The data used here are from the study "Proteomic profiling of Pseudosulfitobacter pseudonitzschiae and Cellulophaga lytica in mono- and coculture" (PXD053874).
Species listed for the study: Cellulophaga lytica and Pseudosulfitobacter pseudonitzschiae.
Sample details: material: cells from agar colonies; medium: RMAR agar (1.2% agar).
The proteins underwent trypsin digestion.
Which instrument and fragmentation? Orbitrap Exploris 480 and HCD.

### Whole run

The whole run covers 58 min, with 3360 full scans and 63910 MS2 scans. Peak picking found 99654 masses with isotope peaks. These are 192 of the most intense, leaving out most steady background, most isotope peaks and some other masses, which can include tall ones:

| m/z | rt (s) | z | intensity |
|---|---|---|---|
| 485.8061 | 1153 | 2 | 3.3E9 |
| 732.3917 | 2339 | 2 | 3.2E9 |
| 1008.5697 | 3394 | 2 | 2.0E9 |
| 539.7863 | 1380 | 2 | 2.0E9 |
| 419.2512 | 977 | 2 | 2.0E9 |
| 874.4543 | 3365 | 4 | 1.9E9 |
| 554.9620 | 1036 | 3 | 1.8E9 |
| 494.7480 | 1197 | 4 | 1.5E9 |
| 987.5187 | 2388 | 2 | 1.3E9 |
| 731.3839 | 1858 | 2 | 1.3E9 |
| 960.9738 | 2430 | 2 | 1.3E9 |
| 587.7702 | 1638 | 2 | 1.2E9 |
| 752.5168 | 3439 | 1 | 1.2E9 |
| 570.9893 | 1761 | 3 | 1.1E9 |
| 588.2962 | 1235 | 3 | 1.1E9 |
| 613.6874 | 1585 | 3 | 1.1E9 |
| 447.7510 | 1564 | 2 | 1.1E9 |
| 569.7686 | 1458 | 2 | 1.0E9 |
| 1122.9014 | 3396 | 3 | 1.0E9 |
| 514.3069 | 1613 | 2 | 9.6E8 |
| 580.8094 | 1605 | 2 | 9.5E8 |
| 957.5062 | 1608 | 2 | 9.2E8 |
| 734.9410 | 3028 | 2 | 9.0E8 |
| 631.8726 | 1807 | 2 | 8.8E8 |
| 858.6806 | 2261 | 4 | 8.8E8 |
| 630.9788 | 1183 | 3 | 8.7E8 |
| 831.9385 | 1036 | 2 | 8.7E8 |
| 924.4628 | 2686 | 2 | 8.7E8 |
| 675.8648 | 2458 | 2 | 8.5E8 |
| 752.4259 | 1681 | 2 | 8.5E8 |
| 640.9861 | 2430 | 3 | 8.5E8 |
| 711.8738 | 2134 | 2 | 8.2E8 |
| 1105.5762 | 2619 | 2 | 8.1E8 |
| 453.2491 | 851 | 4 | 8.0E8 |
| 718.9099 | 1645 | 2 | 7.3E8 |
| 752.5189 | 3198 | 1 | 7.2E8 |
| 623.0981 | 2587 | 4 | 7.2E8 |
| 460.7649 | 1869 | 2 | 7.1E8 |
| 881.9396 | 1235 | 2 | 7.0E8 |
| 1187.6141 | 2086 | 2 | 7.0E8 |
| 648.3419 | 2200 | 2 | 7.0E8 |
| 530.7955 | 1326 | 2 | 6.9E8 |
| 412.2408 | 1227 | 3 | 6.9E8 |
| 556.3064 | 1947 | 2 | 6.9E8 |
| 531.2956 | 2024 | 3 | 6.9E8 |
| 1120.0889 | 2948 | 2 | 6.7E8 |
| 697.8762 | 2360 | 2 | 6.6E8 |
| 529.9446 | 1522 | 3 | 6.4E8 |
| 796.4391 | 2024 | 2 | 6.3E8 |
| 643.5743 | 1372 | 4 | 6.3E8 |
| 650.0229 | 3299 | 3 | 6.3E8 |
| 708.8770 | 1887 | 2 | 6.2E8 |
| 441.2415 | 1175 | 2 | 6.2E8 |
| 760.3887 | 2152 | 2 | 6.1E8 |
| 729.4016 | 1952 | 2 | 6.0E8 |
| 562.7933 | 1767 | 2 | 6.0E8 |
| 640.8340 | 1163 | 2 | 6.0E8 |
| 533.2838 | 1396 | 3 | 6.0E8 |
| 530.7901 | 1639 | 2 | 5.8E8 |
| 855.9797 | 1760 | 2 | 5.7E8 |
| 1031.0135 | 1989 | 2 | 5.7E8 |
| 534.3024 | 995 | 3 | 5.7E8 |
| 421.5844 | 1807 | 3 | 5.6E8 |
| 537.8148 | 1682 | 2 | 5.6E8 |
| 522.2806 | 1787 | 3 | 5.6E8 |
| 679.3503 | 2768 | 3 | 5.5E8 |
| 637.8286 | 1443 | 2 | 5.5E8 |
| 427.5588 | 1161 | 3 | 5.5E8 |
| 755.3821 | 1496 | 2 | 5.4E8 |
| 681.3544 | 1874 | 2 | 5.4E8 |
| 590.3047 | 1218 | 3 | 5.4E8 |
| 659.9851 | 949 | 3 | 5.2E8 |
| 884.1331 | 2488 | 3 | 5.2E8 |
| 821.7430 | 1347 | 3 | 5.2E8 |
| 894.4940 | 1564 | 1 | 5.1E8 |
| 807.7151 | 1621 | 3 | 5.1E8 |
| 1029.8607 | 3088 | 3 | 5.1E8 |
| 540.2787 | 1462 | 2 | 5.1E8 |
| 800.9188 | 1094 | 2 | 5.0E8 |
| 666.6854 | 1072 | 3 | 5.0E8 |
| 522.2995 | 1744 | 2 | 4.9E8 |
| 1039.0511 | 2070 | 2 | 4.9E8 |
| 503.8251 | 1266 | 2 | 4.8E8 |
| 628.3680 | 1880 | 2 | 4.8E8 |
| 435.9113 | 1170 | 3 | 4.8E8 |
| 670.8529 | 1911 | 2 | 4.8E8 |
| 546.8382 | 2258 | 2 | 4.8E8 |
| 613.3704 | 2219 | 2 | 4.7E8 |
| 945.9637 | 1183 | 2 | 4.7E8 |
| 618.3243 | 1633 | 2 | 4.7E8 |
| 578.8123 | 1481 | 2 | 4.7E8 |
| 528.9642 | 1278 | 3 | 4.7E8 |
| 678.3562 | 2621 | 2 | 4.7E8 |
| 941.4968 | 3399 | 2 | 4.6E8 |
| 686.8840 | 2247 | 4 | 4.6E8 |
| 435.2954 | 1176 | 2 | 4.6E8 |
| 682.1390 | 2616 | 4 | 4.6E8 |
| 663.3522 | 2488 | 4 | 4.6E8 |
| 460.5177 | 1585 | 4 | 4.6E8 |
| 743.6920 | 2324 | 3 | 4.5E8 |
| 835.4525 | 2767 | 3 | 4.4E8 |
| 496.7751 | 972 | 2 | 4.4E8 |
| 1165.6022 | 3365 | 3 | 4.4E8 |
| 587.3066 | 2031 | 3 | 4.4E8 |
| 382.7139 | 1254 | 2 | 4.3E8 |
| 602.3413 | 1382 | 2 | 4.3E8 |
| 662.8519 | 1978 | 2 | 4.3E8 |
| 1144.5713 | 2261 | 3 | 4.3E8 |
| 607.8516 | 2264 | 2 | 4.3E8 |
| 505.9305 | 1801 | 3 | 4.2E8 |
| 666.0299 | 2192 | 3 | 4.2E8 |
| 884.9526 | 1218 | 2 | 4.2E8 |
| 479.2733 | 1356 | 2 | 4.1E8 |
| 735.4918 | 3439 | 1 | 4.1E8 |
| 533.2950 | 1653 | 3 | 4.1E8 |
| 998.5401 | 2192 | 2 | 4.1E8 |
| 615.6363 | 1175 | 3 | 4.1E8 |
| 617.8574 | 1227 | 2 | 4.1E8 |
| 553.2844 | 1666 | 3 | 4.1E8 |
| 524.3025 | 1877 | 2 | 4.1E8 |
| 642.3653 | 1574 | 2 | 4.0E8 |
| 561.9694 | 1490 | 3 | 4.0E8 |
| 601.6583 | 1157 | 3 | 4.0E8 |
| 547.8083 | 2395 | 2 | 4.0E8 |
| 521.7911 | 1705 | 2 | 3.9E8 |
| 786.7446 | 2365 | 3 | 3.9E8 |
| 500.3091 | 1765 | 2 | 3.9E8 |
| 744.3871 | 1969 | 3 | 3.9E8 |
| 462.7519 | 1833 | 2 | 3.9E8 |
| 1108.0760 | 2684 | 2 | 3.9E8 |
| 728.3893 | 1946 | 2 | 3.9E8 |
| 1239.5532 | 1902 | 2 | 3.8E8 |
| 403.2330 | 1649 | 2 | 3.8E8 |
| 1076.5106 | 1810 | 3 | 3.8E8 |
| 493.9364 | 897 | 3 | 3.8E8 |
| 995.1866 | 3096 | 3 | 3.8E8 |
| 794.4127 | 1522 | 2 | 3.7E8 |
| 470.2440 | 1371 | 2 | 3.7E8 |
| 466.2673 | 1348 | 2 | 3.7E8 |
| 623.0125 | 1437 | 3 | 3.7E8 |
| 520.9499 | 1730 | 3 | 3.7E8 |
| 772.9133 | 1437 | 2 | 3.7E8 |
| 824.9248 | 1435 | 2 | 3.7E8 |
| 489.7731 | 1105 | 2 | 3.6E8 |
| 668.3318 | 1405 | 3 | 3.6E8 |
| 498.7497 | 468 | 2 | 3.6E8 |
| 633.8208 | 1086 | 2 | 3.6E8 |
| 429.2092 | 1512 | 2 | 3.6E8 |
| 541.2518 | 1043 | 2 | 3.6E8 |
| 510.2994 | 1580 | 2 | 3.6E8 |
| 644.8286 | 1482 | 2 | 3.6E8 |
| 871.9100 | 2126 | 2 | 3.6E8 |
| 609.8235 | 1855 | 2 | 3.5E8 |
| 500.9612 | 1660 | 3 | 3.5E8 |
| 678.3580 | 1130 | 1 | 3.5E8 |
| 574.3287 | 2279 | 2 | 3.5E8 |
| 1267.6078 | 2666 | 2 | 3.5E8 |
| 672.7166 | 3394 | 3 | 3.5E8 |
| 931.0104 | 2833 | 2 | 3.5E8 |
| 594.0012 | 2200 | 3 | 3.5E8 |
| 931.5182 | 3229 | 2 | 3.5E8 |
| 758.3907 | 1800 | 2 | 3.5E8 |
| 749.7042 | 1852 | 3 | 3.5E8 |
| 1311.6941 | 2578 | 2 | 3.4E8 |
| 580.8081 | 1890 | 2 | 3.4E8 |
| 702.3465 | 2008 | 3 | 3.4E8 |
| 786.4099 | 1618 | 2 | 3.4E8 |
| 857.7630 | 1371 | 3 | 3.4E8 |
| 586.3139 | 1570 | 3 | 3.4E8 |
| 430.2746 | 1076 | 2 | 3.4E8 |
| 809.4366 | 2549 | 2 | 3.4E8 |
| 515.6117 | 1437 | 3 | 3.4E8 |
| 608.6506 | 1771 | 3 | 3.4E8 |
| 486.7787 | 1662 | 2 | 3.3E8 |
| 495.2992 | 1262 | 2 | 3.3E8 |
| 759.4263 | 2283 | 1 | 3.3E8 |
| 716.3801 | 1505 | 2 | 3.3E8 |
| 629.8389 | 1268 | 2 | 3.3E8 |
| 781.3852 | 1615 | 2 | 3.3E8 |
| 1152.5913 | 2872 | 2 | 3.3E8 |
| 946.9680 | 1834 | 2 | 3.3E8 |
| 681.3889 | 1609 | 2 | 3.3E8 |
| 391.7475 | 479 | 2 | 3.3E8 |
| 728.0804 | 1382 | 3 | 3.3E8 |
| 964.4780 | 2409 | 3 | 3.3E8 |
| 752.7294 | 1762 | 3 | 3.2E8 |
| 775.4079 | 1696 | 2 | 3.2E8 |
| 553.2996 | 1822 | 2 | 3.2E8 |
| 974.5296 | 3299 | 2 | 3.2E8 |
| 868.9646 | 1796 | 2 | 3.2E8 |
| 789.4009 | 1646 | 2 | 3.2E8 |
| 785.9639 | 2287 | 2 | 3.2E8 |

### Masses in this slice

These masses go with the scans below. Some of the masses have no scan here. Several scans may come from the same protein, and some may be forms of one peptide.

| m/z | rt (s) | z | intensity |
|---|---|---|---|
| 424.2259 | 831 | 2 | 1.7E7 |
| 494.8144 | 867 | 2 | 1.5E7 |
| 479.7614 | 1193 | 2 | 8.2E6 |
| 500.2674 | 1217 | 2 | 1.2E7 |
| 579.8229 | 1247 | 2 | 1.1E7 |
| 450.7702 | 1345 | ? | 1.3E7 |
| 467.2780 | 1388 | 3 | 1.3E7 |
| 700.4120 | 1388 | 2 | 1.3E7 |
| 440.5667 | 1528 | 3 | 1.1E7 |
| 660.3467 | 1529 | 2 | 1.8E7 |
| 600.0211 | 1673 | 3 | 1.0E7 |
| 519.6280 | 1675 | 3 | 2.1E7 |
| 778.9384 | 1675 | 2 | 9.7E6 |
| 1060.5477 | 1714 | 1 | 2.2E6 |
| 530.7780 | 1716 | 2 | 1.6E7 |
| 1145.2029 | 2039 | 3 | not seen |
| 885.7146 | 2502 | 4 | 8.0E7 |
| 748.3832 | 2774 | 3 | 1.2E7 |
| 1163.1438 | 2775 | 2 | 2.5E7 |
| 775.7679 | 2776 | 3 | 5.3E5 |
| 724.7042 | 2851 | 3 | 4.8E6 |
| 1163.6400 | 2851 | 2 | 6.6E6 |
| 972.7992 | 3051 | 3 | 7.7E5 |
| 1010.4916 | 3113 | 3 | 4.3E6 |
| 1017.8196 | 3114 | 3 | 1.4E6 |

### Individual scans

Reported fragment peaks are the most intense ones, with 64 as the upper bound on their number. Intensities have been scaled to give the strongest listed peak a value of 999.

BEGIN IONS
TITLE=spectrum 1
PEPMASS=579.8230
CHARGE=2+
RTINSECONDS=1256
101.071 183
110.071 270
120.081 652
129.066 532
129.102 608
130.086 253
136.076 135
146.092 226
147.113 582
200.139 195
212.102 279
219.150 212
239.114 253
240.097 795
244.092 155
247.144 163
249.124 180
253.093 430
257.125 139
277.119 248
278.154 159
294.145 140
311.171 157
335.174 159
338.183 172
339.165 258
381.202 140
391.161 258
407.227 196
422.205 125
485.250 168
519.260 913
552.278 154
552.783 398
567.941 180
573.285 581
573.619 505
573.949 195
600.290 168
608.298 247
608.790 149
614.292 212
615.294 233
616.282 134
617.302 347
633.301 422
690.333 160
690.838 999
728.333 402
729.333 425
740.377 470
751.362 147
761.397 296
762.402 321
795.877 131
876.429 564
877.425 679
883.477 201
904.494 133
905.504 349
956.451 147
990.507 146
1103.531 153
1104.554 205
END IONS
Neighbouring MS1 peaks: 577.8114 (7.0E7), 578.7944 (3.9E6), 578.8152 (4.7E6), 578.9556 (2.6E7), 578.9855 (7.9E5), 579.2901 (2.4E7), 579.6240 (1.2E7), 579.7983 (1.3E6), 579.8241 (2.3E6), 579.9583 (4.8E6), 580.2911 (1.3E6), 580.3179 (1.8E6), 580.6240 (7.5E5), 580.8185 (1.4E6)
First choice: LGTDQDVAIVK
Probability correct: 60%
Other possibilities: none close
Source protein: Dipeptide epimerase (Celly_2500, F0RI36), if the peptide is right
Assignments:
Q immonium	101.071
y1-H2O	129.102
y1-NH3	130.086
y1	147.113
b7	729.333

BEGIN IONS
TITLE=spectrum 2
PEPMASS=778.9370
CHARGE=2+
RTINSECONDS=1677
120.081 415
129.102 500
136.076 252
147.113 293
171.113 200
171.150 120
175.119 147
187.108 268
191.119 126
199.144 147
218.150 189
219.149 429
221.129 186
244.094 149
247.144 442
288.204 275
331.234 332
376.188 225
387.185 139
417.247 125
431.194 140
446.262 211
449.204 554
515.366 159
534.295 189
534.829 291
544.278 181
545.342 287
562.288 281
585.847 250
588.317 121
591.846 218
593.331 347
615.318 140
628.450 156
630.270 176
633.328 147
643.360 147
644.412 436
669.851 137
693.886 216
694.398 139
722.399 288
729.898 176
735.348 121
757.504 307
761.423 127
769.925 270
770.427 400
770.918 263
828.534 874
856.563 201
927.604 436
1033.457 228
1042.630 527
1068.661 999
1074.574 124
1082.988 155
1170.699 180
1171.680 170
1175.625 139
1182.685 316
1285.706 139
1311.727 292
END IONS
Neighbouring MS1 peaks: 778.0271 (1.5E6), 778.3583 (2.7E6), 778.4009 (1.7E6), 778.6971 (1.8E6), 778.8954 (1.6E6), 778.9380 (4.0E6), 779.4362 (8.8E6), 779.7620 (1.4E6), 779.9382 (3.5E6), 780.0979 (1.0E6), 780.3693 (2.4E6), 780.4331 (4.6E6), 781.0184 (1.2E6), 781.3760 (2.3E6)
First choice: LGTDQDVAIVKELR
Probability correct: 99%
Other possibilities: none close
Source protein: Dipeptide epimerase (Celly_2500, F0RI36)
Assignments:
b2	171.113
y1	175.119
y2	288.204
b4	387.185
y3	417.247
y4	545.342
y10²⁺	585.847
b6	630.270
y11²⁺	643.360
y5	644.412
y12²⁺	693.886
y13²⁺	722.399
y6	757.504
prec-H2O²⁺	769.925
prec-NH3²⁺	770.427
y7	828.534
y8	927.604
y9	1042.630
y10	1170.699
y11	1285.706

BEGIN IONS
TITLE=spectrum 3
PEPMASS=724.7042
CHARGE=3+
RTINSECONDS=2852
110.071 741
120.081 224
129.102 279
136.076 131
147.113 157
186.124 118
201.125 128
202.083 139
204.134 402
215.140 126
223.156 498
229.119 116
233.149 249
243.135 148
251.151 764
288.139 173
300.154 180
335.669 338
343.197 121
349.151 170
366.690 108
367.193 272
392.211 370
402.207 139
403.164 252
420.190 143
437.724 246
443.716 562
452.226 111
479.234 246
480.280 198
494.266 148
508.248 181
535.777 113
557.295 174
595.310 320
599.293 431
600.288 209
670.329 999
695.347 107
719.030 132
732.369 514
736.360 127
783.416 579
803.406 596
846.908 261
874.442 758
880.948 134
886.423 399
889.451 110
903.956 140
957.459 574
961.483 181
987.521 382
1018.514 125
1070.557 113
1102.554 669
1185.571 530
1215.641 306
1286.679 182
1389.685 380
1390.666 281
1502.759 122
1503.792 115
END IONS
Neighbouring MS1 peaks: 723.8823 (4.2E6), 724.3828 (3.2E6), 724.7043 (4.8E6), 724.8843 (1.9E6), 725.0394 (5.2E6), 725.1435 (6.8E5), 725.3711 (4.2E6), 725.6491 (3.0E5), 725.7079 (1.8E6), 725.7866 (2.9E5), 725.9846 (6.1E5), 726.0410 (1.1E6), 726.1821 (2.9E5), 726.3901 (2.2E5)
First choice: HLSNFAICALDLAAHDLYGK
Probability correct: 90%
Other possibilities: none close
Source protein: Dipeptide epimerase (Celly_2500, F0RI36)
Assignments:
H immonium	110.071
F immonium	120.081
y1-H2O	129.102
Y immonium	136.076
y1	147.113
y2-H2O	186.124
int LS	201.125
int SN	202.083
y2	204.134
a2	223.156
int LD	229.119
b2	251.151
int AIC	288.139
b5²⁺	300.154
b6²⁺	335.669
int SNF	349.151
y6²⁺	366.690
y3	367.193
b7²⁺	392.211
y7²⁺	402.207
int CALD	403.164
int SNFA	420.190
y8²⁺	437.724
b8²⁺	443.716
b4	452.226
b9²⁺	479.234
y4	480.280
y9²⁺	494.266
b10²⁺	535.777
y5	595.310
b5	599.293
b6	670.329
y13²⁺	695.347
prec-NH3³⁺	719.030
y6	732.369
b7	783.416
y7	803.406
b16²⁺	846.908
y8	874.442
b8	886.423
b9	957.459
y18²⁺	961.483
y9	987.521
b10	1070.557
y10	1102.554
b11	1185.571
y11	1215.641
y12	1286.679
y13	1389.685
y14	1502.759

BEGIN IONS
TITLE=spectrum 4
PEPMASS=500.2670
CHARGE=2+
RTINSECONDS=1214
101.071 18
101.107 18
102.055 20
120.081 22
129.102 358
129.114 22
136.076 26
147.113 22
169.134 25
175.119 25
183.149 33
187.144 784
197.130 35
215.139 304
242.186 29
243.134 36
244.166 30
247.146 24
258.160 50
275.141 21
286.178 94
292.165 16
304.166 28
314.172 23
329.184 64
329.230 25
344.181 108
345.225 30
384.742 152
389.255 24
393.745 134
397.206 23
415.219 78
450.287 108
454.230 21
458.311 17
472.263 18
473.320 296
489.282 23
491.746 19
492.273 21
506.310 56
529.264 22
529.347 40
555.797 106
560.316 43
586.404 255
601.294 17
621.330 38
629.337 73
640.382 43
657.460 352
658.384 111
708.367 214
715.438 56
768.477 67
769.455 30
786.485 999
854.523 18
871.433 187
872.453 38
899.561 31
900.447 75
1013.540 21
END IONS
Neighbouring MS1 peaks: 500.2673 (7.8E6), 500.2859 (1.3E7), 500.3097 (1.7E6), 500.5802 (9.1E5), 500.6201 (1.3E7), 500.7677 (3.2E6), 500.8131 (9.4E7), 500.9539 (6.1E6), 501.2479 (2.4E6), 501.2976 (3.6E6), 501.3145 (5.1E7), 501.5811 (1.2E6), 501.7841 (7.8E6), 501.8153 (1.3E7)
First choice: KYSDAIFR
Probability correct: 90%
Other possibilities: none close
Source protein: Dipeptide epimerase (Celly_2500, F0RI36)
Assignments:
a1	101.107
F immonium	120.081
R immonium	129.114
Y immonium	136.076
y1	175.119
b2-NH3	275.141
b2	292.165
y4-NH3	489.282
prec-NH3²⁺	491.746
y4	506.310
y5	621.330
y6	708.367
y7	871.433
Likely interfering peptide: TLEALGLRK, 2+, precursor 500.81. Ions: y1 147.113, b2 215.139, b3 344.181, b4 415.219, y4 473.320, y5 586.404, y7 786.485, y8 899.561

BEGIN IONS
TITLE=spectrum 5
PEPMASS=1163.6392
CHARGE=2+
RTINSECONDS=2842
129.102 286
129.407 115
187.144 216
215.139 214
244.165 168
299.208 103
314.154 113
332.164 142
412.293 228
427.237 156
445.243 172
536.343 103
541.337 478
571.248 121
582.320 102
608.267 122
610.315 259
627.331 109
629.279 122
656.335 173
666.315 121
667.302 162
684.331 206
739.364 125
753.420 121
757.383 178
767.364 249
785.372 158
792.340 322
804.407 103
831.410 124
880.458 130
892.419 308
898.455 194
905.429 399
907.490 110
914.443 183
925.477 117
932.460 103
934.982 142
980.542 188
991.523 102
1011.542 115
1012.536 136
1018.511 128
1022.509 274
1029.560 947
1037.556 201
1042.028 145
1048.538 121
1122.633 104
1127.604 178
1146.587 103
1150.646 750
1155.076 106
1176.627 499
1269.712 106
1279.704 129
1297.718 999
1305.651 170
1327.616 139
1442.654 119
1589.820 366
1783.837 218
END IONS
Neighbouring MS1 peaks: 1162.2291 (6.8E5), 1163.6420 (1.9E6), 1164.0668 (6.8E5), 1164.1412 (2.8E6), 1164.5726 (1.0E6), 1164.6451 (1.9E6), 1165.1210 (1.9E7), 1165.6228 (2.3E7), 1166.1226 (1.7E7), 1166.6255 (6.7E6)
First choice: GIKIEPN(+0.98)GNLIFPNTGGSGITLL
Probability correct: 85%
Other possibilities: none close
Source protein: Dipeptide epimerase (Celly_2500, F0RI36)
Assignments:
b3	299.208
b4	412.293
b5	541.337
b7	753.420
b19-H2O²⁺	925.477
y11-H2O	1011.542
y11-NH3	1012.536
y11	1029.560
b10	1037.556
b11	1150.646
y12	1176.627
b12-H2O	1279.704
b12	1297.718

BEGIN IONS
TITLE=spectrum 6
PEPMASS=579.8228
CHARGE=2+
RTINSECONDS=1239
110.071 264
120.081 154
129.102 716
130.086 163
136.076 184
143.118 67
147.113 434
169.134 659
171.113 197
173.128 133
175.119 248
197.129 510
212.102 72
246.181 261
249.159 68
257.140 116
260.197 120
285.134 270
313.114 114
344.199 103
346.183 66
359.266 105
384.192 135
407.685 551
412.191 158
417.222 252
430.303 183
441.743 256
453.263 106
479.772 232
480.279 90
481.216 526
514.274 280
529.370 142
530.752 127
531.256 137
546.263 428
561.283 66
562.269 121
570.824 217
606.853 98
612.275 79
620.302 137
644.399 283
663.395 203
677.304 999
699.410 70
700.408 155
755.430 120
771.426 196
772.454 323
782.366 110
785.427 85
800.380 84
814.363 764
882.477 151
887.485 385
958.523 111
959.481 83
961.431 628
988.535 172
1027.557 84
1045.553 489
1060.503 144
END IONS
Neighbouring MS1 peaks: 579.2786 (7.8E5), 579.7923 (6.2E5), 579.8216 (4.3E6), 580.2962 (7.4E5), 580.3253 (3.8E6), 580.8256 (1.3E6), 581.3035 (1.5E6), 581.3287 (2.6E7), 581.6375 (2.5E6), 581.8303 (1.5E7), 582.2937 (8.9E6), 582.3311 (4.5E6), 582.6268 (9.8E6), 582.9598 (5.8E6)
Against scan 2, this peptide measures about 398.23 Da lighter. The peaks in common include that scan's b2. Shifted by that mass: scan 2's y4 to 147.113 (y1 here), y5 to 246.181 (y2 here), y7 to 430.303 (y4 here), y8 to 529.370 (y5 here), y9 to 644.399 (y6 here).
First choice: LGTDQDVAIVK
Probability correct: 99%
Other possibilities: none close
Source protein: Dipeptide epimerase (Celly_2500, F0RI36)
Assignments:
y1-H2O	129.102
y1-NH3	130.086
a2	143.118
y1	147.113
b2	171.113
y2	246.181
y3	359.266
y4	430.303
y10-H2O²⁺	514.274
y5	529.370
y6	644.399
y7-NH3	755.430
y7	772.454
b8-H2O	782.366
b8	800.380
y8	887.485
y9	988.535
y10	1045.553

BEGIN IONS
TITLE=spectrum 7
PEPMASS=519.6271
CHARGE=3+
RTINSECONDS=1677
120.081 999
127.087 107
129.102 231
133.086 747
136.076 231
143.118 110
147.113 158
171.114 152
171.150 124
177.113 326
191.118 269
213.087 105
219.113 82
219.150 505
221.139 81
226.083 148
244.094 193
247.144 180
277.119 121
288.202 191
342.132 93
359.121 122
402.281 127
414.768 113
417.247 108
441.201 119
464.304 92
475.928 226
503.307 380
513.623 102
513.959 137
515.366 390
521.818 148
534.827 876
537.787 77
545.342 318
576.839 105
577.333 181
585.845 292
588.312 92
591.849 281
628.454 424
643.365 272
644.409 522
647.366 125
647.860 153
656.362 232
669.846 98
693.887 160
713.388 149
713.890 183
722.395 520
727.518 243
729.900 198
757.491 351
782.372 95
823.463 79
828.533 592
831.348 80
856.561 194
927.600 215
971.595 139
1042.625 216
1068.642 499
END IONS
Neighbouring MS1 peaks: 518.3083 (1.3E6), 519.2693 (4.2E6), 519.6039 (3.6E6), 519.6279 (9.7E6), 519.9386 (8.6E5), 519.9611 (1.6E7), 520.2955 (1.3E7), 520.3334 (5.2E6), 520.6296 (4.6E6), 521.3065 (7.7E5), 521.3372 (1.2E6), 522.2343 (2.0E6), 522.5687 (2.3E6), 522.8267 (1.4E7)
The same neutral mass as scan 2, in a different charge state and at about the same time. Recurring here: scan 2's y6, y7, y8, y9, y10²⁺, y11²⁺, y12²⁺ and y13²⁺.
First choice: LGTDQDVAIVKELR
Probability correct: 99%
Other possibilities: none close
Source protein: Dipeptide epimerase (Celly_2500, F0RI36)
Assignments:
a2	143.118
b2	171.114
y2	288.202
int DQD	359.121
y7²⁺	414.768
y3	417.247
y8²⁺	464.304
prec-H2O³⁺	513.623
prec-NH3³⁺	513.959
y9²⁺	521.818
y4	545.342
y10-H2O²⁺	576.839
y10-NH3²⁺	577.333
y10²⁺	585.845
y11²⁺	643.365
y5	644.409
y12²⁺	693.887
y13-H2O²⁺	713.388
y13-NH3²⁺	713.890
y13²⁺	722.395
y6	757.491
b8-H2O	782.372
y7	828.533
y8	927.600
y9	1042.625

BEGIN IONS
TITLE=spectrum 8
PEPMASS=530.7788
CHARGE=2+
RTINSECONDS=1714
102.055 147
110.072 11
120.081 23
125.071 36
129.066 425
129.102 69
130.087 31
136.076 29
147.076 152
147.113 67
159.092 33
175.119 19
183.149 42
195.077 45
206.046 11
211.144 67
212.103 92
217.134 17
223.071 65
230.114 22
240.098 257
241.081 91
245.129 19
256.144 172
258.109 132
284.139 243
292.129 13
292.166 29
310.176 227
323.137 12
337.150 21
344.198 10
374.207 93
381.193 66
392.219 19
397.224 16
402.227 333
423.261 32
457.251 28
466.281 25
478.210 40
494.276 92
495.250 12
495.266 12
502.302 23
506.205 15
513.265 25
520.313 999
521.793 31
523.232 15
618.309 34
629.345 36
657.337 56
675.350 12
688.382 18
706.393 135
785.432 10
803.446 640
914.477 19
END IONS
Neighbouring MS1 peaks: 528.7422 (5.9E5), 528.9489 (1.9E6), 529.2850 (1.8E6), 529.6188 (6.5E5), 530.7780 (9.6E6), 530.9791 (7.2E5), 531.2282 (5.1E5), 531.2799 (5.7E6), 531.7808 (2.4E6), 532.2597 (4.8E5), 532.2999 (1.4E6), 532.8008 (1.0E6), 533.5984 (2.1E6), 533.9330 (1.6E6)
First choice: EQPWPIYK
Probability correct: 99%
Other possibilities: none close
Source protein: Dipeptide epimerase (Celly_2500, F0RI36)
Assignments:
a1	102.055
y1-H2O	129.102
y1-NH3	130.087
Y immonium	136.076
y1	147.113
W immonium	159.092
int PI-CO	183.149
int PI	211.144
a2	230.114
b2-H2O	240.098
b2-NH3	241.081
int PW-CO	256.144
b2	258.109
int PW	284.139
y2-H2O	292.166
y2	310.176
b3-H2O	337.150
int PIY	374.207
int PWP	381.193
int WPI	397.224
y6²⁺	402.227
y3	423.261
int PWPI	494.276
y4-H2O	502.302
y4	520.313
b4-H2O	523.232
int PWPIY	657.337
y5	706.393
y6	803.446
y7-NH3	914.477

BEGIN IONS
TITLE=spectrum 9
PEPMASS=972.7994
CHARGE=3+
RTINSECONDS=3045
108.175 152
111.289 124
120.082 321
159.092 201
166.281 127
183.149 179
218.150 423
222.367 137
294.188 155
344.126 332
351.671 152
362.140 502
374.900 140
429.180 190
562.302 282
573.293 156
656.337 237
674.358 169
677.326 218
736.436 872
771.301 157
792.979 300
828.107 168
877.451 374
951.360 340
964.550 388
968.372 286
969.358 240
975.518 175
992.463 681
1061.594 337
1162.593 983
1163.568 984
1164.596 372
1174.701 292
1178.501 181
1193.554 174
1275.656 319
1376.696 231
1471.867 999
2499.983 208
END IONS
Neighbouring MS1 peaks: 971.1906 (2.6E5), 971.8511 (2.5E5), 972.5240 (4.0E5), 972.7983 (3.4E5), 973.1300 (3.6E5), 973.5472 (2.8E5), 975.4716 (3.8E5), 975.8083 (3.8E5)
First choice: WNTDNSSYPITNFTIGIDSIDNMVAK
Probability correct: 90%
Other possibilities: none close
Source protein: Dipeptide epimerase (Celly_2500, F0RI36)
Assignments:
F immonium	120.082
W immonium	159.092
y2	218.150
y5	562.302
y6	677.326
y8	877.451
b8-NH3	951.360
b8	968.372
y9	992.463
y11	1162.593
b10	1178.501
y12	1275.656
y13	1376.696

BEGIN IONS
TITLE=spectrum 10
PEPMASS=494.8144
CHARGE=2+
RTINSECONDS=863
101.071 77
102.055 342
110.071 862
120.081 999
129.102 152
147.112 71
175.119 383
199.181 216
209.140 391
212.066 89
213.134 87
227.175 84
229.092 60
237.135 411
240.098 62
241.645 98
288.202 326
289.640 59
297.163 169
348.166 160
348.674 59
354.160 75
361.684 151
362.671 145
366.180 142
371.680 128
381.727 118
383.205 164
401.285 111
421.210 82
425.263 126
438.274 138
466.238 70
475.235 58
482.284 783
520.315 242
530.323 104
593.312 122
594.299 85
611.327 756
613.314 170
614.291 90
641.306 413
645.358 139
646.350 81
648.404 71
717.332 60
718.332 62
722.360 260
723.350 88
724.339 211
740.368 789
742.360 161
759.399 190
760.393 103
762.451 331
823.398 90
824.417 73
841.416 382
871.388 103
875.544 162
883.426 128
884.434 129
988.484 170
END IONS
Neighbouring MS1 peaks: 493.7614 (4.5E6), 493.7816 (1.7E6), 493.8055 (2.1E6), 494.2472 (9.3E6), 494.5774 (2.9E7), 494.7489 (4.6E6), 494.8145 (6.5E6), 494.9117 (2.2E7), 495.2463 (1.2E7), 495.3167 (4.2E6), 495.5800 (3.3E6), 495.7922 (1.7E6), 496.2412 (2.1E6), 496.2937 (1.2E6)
First choice: ILNKPLYK
Probability correct: 90%
Other possibilities: none close
Source protein: Dipeptide epimerase (Celly_2500, F0RI36)
Assignments:
y1-H2O	129.102
y1	147.112
a2	199.181
b2	227.175
y6²⁺	381.727
y7²⁺	438.274
y4	520.315
y5	648.404
y6	762.451
y7	875.544
Likely interfering peptide: HVEQFTEEGHLR, 3+, precursor 494.58. Ions: y1 175.119, b2 237.135, y2 288.202, b3 366.180, y3 425.263, y4 482.284, y5 611.327, b5 641.306, y6 740.368, y7 841.416, y8 988.484

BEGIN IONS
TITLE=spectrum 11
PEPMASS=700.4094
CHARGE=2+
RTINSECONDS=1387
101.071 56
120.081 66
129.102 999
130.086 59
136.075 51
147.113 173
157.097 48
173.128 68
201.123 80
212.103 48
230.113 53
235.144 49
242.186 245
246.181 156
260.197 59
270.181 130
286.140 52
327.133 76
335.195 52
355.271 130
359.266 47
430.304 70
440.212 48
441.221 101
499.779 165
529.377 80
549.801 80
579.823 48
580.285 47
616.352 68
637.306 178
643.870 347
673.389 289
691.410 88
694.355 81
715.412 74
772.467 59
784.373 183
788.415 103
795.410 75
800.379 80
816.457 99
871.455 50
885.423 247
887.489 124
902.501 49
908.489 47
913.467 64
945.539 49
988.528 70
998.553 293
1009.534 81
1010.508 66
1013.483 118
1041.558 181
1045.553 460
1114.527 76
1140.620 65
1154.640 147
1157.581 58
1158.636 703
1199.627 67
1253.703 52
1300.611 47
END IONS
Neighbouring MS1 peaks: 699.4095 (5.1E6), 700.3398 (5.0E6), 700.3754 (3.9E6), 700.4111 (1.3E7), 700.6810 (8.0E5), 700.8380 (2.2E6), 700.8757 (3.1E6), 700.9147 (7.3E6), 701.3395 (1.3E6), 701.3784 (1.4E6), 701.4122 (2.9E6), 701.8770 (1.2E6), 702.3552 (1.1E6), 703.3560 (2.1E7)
Relative to scan 6, this peptide measures about 241.17 Da heavier. Shared peaks include that scan's y2, y3, y4, y5, y7, y8, y9 and y10. Shifted by that mass: that scan's b8 to 1041.558 (b10 here).
First choice: IKLGTDQDVAIVK
Probability correct: 90%
Other possibilities: none close
Source protein: Dipeptide epimerase (Celly_2500, F0RI36)
Assignments:
Q immonium	101.071
y1-H2O	129.102
y1-NH3	130.086
y1	147.113
b2	242.186
y2	246.181
int DVA	286.140
b3	355.271
y3	359.266
y4	430.304
y5	529.377
y11²⁺	579.823
y12²⁺	643.870
prec-H2O²⁺	691.410
y7	772.467
b8	871.455
y8	887.489
y9	988.528
b10	1041.558
y10	1045.553
y11-H2O	1140.620
b11	1154.640
y11	1158.636
b12	1253.703
Likely interfering peptide: VTSNPLDPQITSK, 2+, precursor 700.38. Ions: b2 201.123, y3 335.195, y6 673.389, y7 788.415, y9 998.553, y11 1199.627

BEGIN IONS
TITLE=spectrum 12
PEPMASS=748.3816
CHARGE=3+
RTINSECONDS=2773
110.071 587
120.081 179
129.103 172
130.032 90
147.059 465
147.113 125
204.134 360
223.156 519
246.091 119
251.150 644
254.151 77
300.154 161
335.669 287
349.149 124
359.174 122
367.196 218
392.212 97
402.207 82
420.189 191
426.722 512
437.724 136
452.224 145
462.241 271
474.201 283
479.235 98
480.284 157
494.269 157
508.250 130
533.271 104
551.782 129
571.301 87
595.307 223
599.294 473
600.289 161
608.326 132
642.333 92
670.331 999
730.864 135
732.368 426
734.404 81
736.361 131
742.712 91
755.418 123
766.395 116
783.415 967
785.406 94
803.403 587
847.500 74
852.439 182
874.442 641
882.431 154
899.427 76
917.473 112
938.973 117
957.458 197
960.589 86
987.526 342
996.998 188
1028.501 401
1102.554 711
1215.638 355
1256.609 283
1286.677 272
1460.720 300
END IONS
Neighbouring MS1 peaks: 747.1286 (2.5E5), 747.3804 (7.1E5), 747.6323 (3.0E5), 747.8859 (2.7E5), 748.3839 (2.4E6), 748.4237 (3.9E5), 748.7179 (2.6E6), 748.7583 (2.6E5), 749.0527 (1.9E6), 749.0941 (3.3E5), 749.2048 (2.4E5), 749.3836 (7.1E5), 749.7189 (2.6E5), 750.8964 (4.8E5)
Relative to scan 3, this peptide measures about 71.03 Da heavier. Recurring here: scan 3's y7²⁺, y8, y8²⁺, y9, y9²⁺, y10, y11 and y12. Shifted by that mass, divided by the ion's charge: scan 3's b8 to 957.458, b8²⁺ to 479.235, b9 to 1028.501, b10²⁺ to 571.301, b11 to 1256.609.
First choice: HLSNFAIC[+71.0371]ALDLAAHDLYGK
Probability correct: 90%
Other possibilities: none close
Source protein: Dipeptide epimerase (Celly_2500, F0RI36)
Assignments:
H immonium	110.071
F immonium	120.081
y1-H2O	129.103
y1	147.113
y2	204.134
a2	223.156
int C[+71.0371]A	246.091
b2	251.150
b5²⁺	300.154
b6²⁺	335.669
int SNF	349.149
int AIC[+71.0371]	359.174
y3	367.196
b7²⁺	392.212
y7²⁺	402.207
int SNFA	420.189
y8²⁺	437.724
b4	452.224
int C[+71.0371]ALD	474.201
b8²⁺	479.235
y4	480.284
y9²⁺	494.269
y10²⁺	551.782
b10²⁺	571.301
y5	595.307
b5	599.294
y11²⁺	608.326
a6	642.333
b6	670.331
y13²⁺	730.864
y6	732.368
prec-NH3³⁺	742.712
a7	755.418
b7-NH3	766.395
b7	783.415
y7	803.403
y8	874.442
b16²⁺	882.431
b17²⁺	938.973
b8	957.458
y9	987.526
y18²⁺	996.998
b9	1028.501
y10	1102.554
y11	1215.638
b11	1256.609
y12	1286.677
y13	1460.720

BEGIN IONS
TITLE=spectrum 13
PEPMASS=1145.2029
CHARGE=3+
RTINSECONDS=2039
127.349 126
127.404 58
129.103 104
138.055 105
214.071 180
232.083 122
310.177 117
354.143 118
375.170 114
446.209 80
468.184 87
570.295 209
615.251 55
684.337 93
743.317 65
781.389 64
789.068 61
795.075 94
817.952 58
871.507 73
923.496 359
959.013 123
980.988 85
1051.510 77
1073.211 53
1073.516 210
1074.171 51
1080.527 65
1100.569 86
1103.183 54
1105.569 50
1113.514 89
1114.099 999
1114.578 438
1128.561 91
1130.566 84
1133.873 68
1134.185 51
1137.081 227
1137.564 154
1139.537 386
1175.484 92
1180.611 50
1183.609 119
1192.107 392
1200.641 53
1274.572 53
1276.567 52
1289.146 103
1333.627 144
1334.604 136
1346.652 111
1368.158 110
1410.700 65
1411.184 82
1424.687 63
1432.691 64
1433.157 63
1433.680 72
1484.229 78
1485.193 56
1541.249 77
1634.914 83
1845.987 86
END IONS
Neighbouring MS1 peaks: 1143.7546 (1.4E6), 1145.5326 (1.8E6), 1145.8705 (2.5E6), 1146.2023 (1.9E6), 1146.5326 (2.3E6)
First choice: ESHNFQDSMVVSLGLNDKVGYGEATANPYYK
Probability correct: 90%
Other possibilities: none close
Source protein: Dipeptide epimerase (Celly_2500, F0RI36)
Assignments:
y1-H2O	129.103
y2	310.177
b3	354.143
int NPY	375.170
b4	468.184
y4	570.295
b5	615.251
y5	684.337
b6	743.317
y20²⁺	1080.527
y10	1113.514
prec-NH3³⁺	1139.537
b10	1175.484
b11	1274.572
y11	1276.567
y12	1333.627
y13	1432.691

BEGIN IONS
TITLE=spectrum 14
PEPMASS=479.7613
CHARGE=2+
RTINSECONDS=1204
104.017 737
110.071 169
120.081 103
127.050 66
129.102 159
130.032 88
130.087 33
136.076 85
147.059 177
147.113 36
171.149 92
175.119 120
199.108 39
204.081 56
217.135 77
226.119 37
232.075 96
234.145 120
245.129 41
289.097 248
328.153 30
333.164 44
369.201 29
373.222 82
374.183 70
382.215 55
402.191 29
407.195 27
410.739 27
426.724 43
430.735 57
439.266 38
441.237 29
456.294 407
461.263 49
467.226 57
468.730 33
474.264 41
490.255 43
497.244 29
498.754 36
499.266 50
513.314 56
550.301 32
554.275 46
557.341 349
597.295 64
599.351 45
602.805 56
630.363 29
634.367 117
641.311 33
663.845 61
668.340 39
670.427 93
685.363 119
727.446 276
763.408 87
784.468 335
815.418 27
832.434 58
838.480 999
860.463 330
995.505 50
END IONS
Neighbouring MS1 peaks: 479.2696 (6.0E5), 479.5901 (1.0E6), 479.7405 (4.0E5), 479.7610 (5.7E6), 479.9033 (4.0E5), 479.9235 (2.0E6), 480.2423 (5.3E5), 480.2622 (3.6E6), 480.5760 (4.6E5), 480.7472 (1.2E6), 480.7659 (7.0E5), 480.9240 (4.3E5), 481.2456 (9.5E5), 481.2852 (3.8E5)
First choice: C[+71.0371]GGLTPALR
Probability correct: 90%
Other possibilities: none close
Source protein: Dipeptide epimerase (Celly_2500, F0RI36)
Assignments:
a1	147.059
y1	175.119
a2	204.081
b2	232.075
b3	289.097
y4-NH3	439.266
y4	456.294
y5	557.341
y6	670.427
y7	727.446
y8	784.468

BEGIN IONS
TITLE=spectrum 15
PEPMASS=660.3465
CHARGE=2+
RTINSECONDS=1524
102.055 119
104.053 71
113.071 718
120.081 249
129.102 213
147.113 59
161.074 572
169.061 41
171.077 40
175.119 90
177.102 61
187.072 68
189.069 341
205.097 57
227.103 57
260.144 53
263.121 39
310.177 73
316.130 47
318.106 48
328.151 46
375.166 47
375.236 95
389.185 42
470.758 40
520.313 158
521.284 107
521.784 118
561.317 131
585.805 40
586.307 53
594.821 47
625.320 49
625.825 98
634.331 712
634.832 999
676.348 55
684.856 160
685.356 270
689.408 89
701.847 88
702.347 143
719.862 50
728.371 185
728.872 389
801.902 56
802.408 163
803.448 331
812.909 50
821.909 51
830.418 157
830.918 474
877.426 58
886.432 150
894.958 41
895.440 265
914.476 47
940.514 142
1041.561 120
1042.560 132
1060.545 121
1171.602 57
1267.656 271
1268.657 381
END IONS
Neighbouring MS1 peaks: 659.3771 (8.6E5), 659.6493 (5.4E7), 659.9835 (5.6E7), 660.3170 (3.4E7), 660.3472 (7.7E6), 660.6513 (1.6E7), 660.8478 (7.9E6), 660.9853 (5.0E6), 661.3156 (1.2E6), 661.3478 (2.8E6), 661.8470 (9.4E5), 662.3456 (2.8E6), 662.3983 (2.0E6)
Compared with scan 8, the neutral mass is about 259.14 Da heavier. Recurring here: scan 8's y1, y2, y4 and y6.
First choice: MKEQPWPIYK
Probability correct: 90%
Other possibilities: none close
Source protein: Dipeptide epimerase (Celly_2500, F0RI36)
Assignments:
E immonium	102.055
M immonium	104.053
y1-H2O	129.102
y1	147.113
b2	260.144
y2	310.177
b3	389.185
y4	520.313
y9-NH3²⁺	586.307
y9²⁺	594.821
y6	803.448
y7-NH3	914.476
y8	1060.545
y9-NH3	1171.602
Likely interfering peptide: GMEGFSTPETHNKWSLR, 3+, precursor 659.65. Ions: y1 175.119, b2 189.069, y3 375.236, y4 561.317, y5 689.408, y7 940.514, y8 1041.561, y10 1267.656

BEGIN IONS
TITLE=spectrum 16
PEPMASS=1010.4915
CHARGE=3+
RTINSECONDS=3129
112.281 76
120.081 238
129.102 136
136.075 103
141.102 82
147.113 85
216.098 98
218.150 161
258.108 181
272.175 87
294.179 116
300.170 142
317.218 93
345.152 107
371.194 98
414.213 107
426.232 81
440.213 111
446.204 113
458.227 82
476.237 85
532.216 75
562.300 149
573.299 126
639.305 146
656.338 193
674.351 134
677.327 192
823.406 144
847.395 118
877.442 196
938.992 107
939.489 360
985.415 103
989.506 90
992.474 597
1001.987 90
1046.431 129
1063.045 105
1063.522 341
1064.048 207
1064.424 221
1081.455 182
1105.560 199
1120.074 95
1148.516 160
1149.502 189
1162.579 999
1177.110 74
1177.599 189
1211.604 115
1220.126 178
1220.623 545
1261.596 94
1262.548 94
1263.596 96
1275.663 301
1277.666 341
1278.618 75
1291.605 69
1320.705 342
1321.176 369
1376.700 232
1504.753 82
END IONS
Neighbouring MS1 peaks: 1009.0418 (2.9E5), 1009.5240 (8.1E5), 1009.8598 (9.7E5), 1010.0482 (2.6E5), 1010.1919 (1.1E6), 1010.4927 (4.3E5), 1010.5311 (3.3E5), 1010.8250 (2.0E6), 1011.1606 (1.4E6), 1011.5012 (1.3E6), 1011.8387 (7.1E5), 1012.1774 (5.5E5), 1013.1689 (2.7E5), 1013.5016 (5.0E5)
Against scan 9, the neutral mass is about 113.08 Da heavier. Shared peaks include scan 9's y2, y5, y6, y8, y9, y11, y12 and y13. Shifted by that mass: scan 9's b8 to 1081.455 (b9 here), b10 to 1291.605 (b11 here).
First choice: IWNTDNSSYPITNFTIGIDSIDNMVAK
Probability correct: 99%
Other possibilities: none close
Source protein: Dipeptide epimerase (Celly_2500, F0RI36)
Assignments:
F immonium	120.081
y1-H2O	129.102
Y immonium	136.075
y1	147.113
y2	218.150
a2	272.175
b2	300.170
y3	317.218
b3	414.213
int PITN	426.232
y5	562.300
int PITNF	573.299
int PITNFT	674.351
y6	677.327
y8	877.442
y9	992.474
b9-NH3	1064.424
b9	1081.455
y10	1105.560
y11	1162.579
a11	1263.596
y12	1275.663
b11	1291.605
y13	1376.700

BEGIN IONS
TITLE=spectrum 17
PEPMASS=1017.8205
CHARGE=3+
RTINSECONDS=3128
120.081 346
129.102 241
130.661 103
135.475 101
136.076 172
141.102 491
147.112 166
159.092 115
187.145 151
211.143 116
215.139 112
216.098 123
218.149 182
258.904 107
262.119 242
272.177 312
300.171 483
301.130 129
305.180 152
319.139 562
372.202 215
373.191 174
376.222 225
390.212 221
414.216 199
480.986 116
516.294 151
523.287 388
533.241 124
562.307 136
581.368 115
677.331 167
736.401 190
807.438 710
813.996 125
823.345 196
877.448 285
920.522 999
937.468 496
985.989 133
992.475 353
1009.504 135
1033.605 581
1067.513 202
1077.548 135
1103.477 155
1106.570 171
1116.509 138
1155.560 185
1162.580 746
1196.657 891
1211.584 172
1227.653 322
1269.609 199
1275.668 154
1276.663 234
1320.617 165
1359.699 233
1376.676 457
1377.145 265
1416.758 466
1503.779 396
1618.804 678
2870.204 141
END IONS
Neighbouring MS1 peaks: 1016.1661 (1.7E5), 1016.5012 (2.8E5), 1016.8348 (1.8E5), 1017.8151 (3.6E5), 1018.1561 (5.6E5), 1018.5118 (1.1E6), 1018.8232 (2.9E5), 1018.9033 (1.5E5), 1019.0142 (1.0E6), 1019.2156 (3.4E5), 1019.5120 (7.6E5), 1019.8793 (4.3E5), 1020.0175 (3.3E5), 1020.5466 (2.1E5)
First choice: unknown

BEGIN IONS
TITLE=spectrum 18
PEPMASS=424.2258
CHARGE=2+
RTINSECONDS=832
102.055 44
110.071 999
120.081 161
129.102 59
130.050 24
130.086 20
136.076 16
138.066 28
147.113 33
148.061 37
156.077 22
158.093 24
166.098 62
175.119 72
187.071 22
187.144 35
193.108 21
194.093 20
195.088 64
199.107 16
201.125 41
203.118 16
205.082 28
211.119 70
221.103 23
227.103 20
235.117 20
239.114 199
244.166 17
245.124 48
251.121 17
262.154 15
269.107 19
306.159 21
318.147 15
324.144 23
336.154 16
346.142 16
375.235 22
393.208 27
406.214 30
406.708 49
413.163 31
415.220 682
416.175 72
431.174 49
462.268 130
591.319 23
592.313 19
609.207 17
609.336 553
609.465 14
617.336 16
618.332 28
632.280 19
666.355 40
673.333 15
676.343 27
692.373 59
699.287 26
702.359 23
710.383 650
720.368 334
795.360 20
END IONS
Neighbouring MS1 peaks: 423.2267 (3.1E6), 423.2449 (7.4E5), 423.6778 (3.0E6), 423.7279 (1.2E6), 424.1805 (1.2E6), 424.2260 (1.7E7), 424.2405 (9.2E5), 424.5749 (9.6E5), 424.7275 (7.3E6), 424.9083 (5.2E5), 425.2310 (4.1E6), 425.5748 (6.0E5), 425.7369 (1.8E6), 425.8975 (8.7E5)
First choice: HTFSISR
Probability correct: 99%
Other possibilities: none close
Source protein: Dipeptide epimerase (Celly_2500, F0RI36)
Assignments:
H immonium	110.071
F immonium	120.081
y1-NH3	158.093
y1	175.119
int SI	201.125
a2	211.119
b2-H2O	221.103
b2	239.114
y2-NH3	245.124
y2	262.154
int TFS-H2O	318.147
int TFS	336.154
y3	375.235
prec-H2O²⁺	415.220
y4	462.268
y5-NH3	592.313
y5	609.336
b6	673.333
y6-H2O	692.373
y6	710.383

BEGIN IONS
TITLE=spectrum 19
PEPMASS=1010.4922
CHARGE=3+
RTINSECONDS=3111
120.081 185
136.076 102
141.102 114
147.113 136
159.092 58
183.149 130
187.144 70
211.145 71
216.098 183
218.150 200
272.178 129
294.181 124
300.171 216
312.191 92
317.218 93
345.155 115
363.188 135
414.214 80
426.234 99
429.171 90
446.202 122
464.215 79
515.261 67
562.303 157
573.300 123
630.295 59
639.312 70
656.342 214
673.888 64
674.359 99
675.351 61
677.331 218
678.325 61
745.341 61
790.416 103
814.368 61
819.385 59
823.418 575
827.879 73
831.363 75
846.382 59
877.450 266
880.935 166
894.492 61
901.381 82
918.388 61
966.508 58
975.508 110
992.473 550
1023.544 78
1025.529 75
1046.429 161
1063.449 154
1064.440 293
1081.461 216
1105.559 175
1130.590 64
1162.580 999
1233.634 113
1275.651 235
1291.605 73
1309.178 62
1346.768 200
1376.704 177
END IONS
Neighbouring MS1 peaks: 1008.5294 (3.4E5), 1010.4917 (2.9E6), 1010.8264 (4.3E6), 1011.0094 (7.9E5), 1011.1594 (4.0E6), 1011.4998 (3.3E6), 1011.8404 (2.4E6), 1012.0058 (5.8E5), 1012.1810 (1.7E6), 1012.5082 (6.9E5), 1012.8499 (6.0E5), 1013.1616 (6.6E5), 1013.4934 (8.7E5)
Same precursor as scan 16 and at about the same time. Shared peaks include scan 16's y5, y6, y8, y9, y10, y11, y12 and y13.
First choice: IWNTDNSSYPITNFTIGIDSIDNMVAK
Probability correct: 99%
Other possibilities: none close
Source protein: Dipeptide epimerase (Celly_2500, F0RI36)
Assignments:
F immonium	120.081
Y immonium	136.076
y1	147.113
W immonium	159.092
int PI-CO	183.149
int PI	211.145
int NT	216.098
y2	218.150
a2	272.178
int PIT-H2O	294.181
b2	300.171
int PIT	312.191
y3	317.218
b3	414.214
int PITN	426.234
int TNFT	464.215
b4	515.261
y5	562.303
int PITNF	573.300
b5	630.295
y6	677.331
y7	790.416
b7	831.363
y8	877.450
b8	918.388
y9	992.473
b9-H2O	1063.449
b9-NH3	1064.440
b9	1081.461
y10	1105.559
y11	1162.580
y12	1275.651
b11	1291.605
y13	1376.704

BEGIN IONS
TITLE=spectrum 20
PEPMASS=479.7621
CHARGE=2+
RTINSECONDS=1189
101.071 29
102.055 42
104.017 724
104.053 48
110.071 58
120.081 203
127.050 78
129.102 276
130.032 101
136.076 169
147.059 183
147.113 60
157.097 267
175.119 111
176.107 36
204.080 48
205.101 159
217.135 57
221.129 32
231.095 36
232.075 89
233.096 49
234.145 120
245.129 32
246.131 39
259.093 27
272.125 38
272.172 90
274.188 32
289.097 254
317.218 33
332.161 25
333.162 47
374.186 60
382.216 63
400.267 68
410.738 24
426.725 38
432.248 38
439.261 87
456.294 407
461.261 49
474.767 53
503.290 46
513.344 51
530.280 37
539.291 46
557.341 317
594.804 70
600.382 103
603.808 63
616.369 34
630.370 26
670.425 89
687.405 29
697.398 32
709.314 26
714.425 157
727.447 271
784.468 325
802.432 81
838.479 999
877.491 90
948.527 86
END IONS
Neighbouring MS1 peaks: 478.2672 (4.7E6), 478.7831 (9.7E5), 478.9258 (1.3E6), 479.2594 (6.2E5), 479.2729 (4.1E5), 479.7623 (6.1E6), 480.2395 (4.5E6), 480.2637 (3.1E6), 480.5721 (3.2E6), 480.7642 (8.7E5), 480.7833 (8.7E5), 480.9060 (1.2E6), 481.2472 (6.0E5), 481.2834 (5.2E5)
Same precursor as scan 14 and at about the same time. Shared peaks include that scan's b2, b3, y1, y4, y5, y6, y7 and y8.
First choice: C[+71.0371]GGLTPALR
Probability correct: 90%
Other possibilities: none close
Source protein: Dipeptide epimerase (Celly_2500, F0RI36)
Assignments:
a1	147.059
y1	175.119
a2	204.080
b2	232.075
b3	289.097
y4	456.294
y5	557.341
y6	670.425
y7	727.447
y8	784.468
Likely interfering peptide: TMEEAYNSIKPR, 3+, precursor 480.24. Ions: b2 233.096, y2 272.172, y3 400.267, y5 600.382, y6 714.425, y7 877.491, y8 948.527

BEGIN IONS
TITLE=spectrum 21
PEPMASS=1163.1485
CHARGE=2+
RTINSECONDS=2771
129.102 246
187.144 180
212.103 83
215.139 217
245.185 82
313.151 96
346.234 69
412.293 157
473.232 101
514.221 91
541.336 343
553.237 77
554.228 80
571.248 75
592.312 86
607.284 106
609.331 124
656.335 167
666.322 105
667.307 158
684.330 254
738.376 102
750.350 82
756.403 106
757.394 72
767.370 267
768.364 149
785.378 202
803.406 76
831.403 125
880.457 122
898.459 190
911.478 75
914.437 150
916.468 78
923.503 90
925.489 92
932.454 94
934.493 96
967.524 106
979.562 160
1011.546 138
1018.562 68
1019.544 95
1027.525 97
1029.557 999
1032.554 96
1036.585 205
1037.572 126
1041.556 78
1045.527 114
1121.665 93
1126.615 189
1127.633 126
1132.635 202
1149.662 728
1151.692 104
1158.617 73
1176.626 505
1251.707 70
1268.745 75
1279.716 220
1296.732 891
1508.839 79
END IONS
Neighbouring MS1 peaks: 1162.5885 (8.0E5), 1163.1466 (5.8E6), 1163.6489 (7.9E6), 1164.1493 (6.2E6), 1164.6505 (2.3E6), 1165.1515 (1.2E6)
Against scan 5, this peptide measures about 0.98 Da lighter. The peaks in common include scan 5's b4, b5, y11 and y12. Moved by the same mass: that scan's b10 to 1036.585, b11 to 1149.662, b12 to 1296.732.
First choice: GIKIEPNGNLIFPNTGGSGITLL
Probability correct: 90%
Other possibilities: none close
Source protein: Dipeptide epimerase (Celly_2500, F0RI36)
Assignments:
int IT-CO	187.144
int PN	212.103
int IT	215.139
y2	245.185
int PNT	313.151
y3	346.234
b4	412.293
b5	541.336
b9	923.503
y11-H2O	1011.546
b10-H2O	1018.562
b10-NH3	1019.544
y11	1029.557
b21-NH3²⁺	1032.554
b10	1036.585
a11	1121.665
b11-NH3	1132.635
b11	1149.662
y12-H2O	1158.617
y12	1176.626
a12	1268.745
b12-NH3	1279.716
b12	1296.732

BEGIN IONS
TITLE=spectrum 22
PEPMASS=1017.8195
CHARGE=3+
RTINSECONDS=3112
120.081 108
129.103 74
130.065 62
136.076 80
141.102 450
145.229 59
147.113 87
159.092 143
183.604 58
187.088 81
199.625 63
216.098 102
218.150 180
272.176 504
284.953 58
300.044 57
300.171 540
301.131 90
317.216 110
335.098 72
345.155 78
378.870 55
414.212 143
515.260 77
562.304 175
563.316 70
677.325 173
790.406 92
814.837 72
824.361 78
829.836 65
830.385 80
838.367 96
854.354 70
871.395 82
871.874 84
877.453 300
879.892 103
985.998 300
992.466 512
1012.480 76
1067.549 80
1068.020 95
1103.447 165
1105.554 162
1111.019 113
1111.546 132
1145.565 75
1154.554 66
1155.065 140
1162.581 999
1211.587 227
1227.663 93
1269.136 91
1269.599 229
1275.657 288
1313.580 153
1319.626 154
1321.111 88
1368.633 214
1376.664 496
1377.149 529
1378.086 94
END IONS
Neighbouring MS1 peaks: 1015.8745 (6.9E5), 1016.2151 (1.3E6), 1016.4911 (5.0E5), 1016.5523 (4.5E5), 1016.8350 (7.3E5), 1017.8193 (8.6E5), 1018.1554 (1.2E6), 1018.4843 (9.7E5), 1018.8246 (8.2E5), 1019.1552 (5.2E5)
First choice: unassigned

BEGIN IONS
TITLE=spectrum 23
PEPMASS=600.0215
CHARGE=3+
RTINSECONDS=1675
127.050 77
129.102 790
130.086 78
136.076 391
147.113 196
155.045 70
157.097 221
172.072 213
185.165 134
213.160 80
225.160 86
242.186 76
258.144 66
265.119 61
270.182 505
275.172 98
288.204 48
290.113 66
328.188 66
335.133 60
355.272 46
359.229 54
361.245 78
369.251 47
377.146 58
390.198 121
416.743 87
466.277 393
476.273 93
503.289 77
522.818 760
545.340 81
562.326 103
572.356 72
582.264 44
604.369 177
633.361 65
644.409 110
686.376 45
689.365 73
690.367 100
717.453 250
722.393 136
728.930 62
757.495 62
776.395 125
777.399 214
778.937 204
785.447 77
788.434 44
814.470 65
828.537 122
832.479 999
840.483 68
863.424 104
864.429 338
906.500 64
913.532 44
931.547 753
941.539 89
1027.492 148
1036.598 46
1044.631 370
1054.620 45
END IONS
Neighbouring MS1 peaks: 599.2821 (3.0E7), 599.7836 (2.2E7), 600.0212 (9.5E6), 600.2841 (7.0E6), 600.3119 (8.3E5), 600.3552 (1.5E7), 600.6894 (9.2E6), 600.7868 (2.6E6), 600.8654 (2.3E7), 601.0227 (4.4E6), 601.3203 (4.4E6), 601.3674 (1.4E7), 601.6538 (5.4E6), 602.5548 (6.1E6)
Against scan 7, the neutral mass is about 241.18 Da heavier. The peaks in common include that scan's y2, y4, y5, y6, y7 and y13²⁺.
First choice: IKLGTDQDVAIVKELR
Probability correct: 90%
Other possibilities: none close
Source protein: Dipeptide epimerase (Celly_2500, F0RI36)
Assignments:
b2-NH3	225.160
b2	242.186
y2	288.204
b3	355.272
y4	545.340
y15³⁺	562.326
y5	644.409
y13²⁺	722.393
y6	757.495
y14²⁺	778.937
y7	828.537
Likely interfering peptide: GVLVDIKDTIK, 2+, precursor 600.87. Ions: y1 147.113, b2 157.097, b3 270.182, y3 361.245, b4 369.251, y4 476.273, y5 604.369, y6 717.453, y7 832.479, b8 840.483, y8 931.547, y9 1044.631, b10 1054.620

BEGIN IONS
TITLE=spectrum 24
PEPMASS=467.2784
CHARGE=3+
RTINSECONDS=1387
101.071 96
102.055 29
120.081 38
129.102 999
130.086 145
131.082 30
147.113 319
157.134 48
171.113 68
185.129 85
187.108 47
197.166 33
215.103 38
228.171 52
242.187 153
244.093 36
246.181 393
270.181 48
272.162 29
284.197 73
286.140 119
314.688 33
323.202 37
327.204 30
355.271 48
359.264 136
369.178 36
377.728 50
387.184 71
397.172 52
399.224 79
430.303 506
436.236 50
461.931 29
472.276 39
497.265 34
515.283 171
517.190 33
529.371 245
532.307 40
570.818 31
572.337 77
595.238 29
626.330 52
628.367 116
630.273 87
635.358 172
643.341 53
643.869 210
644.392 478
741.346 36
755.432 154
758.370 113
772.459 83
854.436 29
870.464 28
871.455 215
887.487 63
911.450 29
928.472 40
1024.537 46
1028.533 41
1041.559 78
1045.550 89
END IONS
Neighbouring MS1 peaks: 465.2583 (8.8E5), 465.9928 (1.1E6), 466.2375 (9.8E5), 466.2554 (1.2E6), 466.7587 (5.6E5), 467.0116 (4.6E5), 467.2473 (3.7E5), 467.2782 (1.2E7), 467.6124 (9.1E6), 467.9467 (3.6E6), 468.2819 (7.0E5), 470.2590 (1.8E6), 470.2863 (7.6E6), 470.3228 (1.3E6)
Same neutral mass as scan 11, in a different charge state and at about the same time. Shared peaks include scan 11's y2, y3, y4, y5, y7, y8, y10 and y12²⁺.
First choice: IKLGTDQDVAIVK
Probability correct: 99%
Other possibilities: none close
Source protein: Dipeptide epimerase (Celly_2500, F0RI36)
Assignments:
Q immonium	101.071
y1-H2O	129.102
y1-NH3	130.086
y1	147.113
int AI-CO	157.134
int LG	171.113
int AI	185.129
int DV-CO	187.108
int DV	215.103
y2-H2O	228.171
b2	242.187
int DQ	244.093
y2	246.181
int LGT	272.162
int VAI	284.197
int DVA	286.140
b6²⁺	314.688
b3	355.271
y3	359.264
y7-H2O²⁺	377.728
int LGTD	387.184
int DVAI	399.224
y4	430.303
y5	529.371
y11-H2O²⁺	570.818
b6	628.367
y12-NH3²⁺	635.358
y12²⁺	643.869
y6	644.392
y7-NH3	755.432
y7	772.459
y8-NH3	870.464
b8	871.455
y8	887.487
b10-NH3	1024.537
y10-NH3	1028.533
b10	1041.559
y10	1045.550

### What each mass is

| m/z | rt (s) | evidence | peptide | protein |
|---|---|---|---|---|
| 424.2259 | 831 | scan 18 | HTFSISR | Dipeptide epimerase (F0RI36) |
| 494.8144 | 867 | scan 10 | ILNKPLYK | Dipeptide epimerase (F0RI36) |
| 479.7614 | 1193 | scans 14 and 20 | C[+71.0371]GGLTPALR | Dipeptide epimerase (F0RI36) |
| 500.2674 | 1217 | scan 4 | KYSDAIFR | Dipeptide epimerase (F0RI36) |
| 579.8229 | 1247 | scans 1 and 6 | LGTDQDVAIVK | Dipeptide epimerase (F0RI36) |
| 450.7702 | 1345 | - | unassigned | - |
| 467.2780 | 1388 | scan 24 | IKLGTDQDVAIVK | Dipeptide epimerase (F0RI36) |
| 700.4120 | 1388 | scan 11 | IKLGTDQDVAIVK | Dipeptide epimerase (F0RI36) |
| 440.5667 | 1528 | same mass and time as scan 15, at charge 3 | MKEQPWPIYK | Dipeptide epimerase (F0RI36) |
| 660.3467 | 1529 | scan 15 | MKEQPWPIYK | Dipeptide epimerase (F0RI36) |
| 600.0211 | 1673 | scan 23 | IKLGTDQDVAIVKELR | Dipeptide epimerase (F0RI36) |
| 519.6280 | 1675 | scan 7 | LGTDQDVAIVKELR | Dipeptide epimerase (F0RI36) |
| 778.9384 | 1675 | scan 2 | LGTDQDVAIVKELR | Dipeptide epimerase (F0RI36) |
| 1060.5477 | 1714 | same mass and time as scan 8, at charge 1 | EQPWPIYK | Dipeptide epimerase (F0RI36) |
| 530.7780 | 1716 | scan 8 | EQPWPIYK | Dipeptide epimerase (F0RI36) |
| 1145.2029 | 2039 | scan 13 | ESHNFQDSMVVSLGLNDKVGYGEATANPYYK | Dipeptide epimerase (F0RI36) |
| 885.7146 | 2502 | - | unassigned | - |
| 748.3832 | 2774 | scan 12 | HLSNFAIC[+71.0371]ALDLAAHDLYGK | Dipeptide epimerase (F0RI36) |
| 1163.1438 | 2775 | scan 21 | GIKIEPNGNLIFPNTGGSGITLL | Dipeptide epimerase (F0RI36) |
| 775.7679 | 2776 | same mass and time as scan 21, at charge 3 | GIKIEPNGNLIFPNTGGSGITLL | Dipeptide epimerase (F0RI36) |
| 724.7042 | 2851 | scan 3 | HLSNFAICALDLAAHDLYGK | Dipeptide epimerase (F0RI36) |
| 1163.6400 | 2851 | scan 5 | GIKIEPN(+0.98)GNLIFPNTGGSGITLL | Dipeptide epimerase (F0RI36) |
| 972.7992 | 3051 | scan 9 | WNTDNSSYPITNFTIGIDSIDNMVAK | Dipeptide epimerase (F0RI36) |
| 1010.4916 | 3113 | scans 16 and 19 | IWNTDNSSYPITNFTIGIDSIDNMVAK | Dipeptide epimerase (F0RI36) |
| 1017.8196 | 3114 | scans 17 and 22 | unassigned | - |

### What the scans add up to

- Scans 2, 3, 4, 5, 6, 7, 8, 9, 10, 11, 12, 13, 14, 15, 16, 18, 19, 20, 21, 23 and 24: 15 peptides of Dipeptide epimerase (Celly_2500, F0RI36). These scans cover residues 14-51, 87-175, 254-262 and 314-336 of its 336 residues. Scan 1 may belong here too.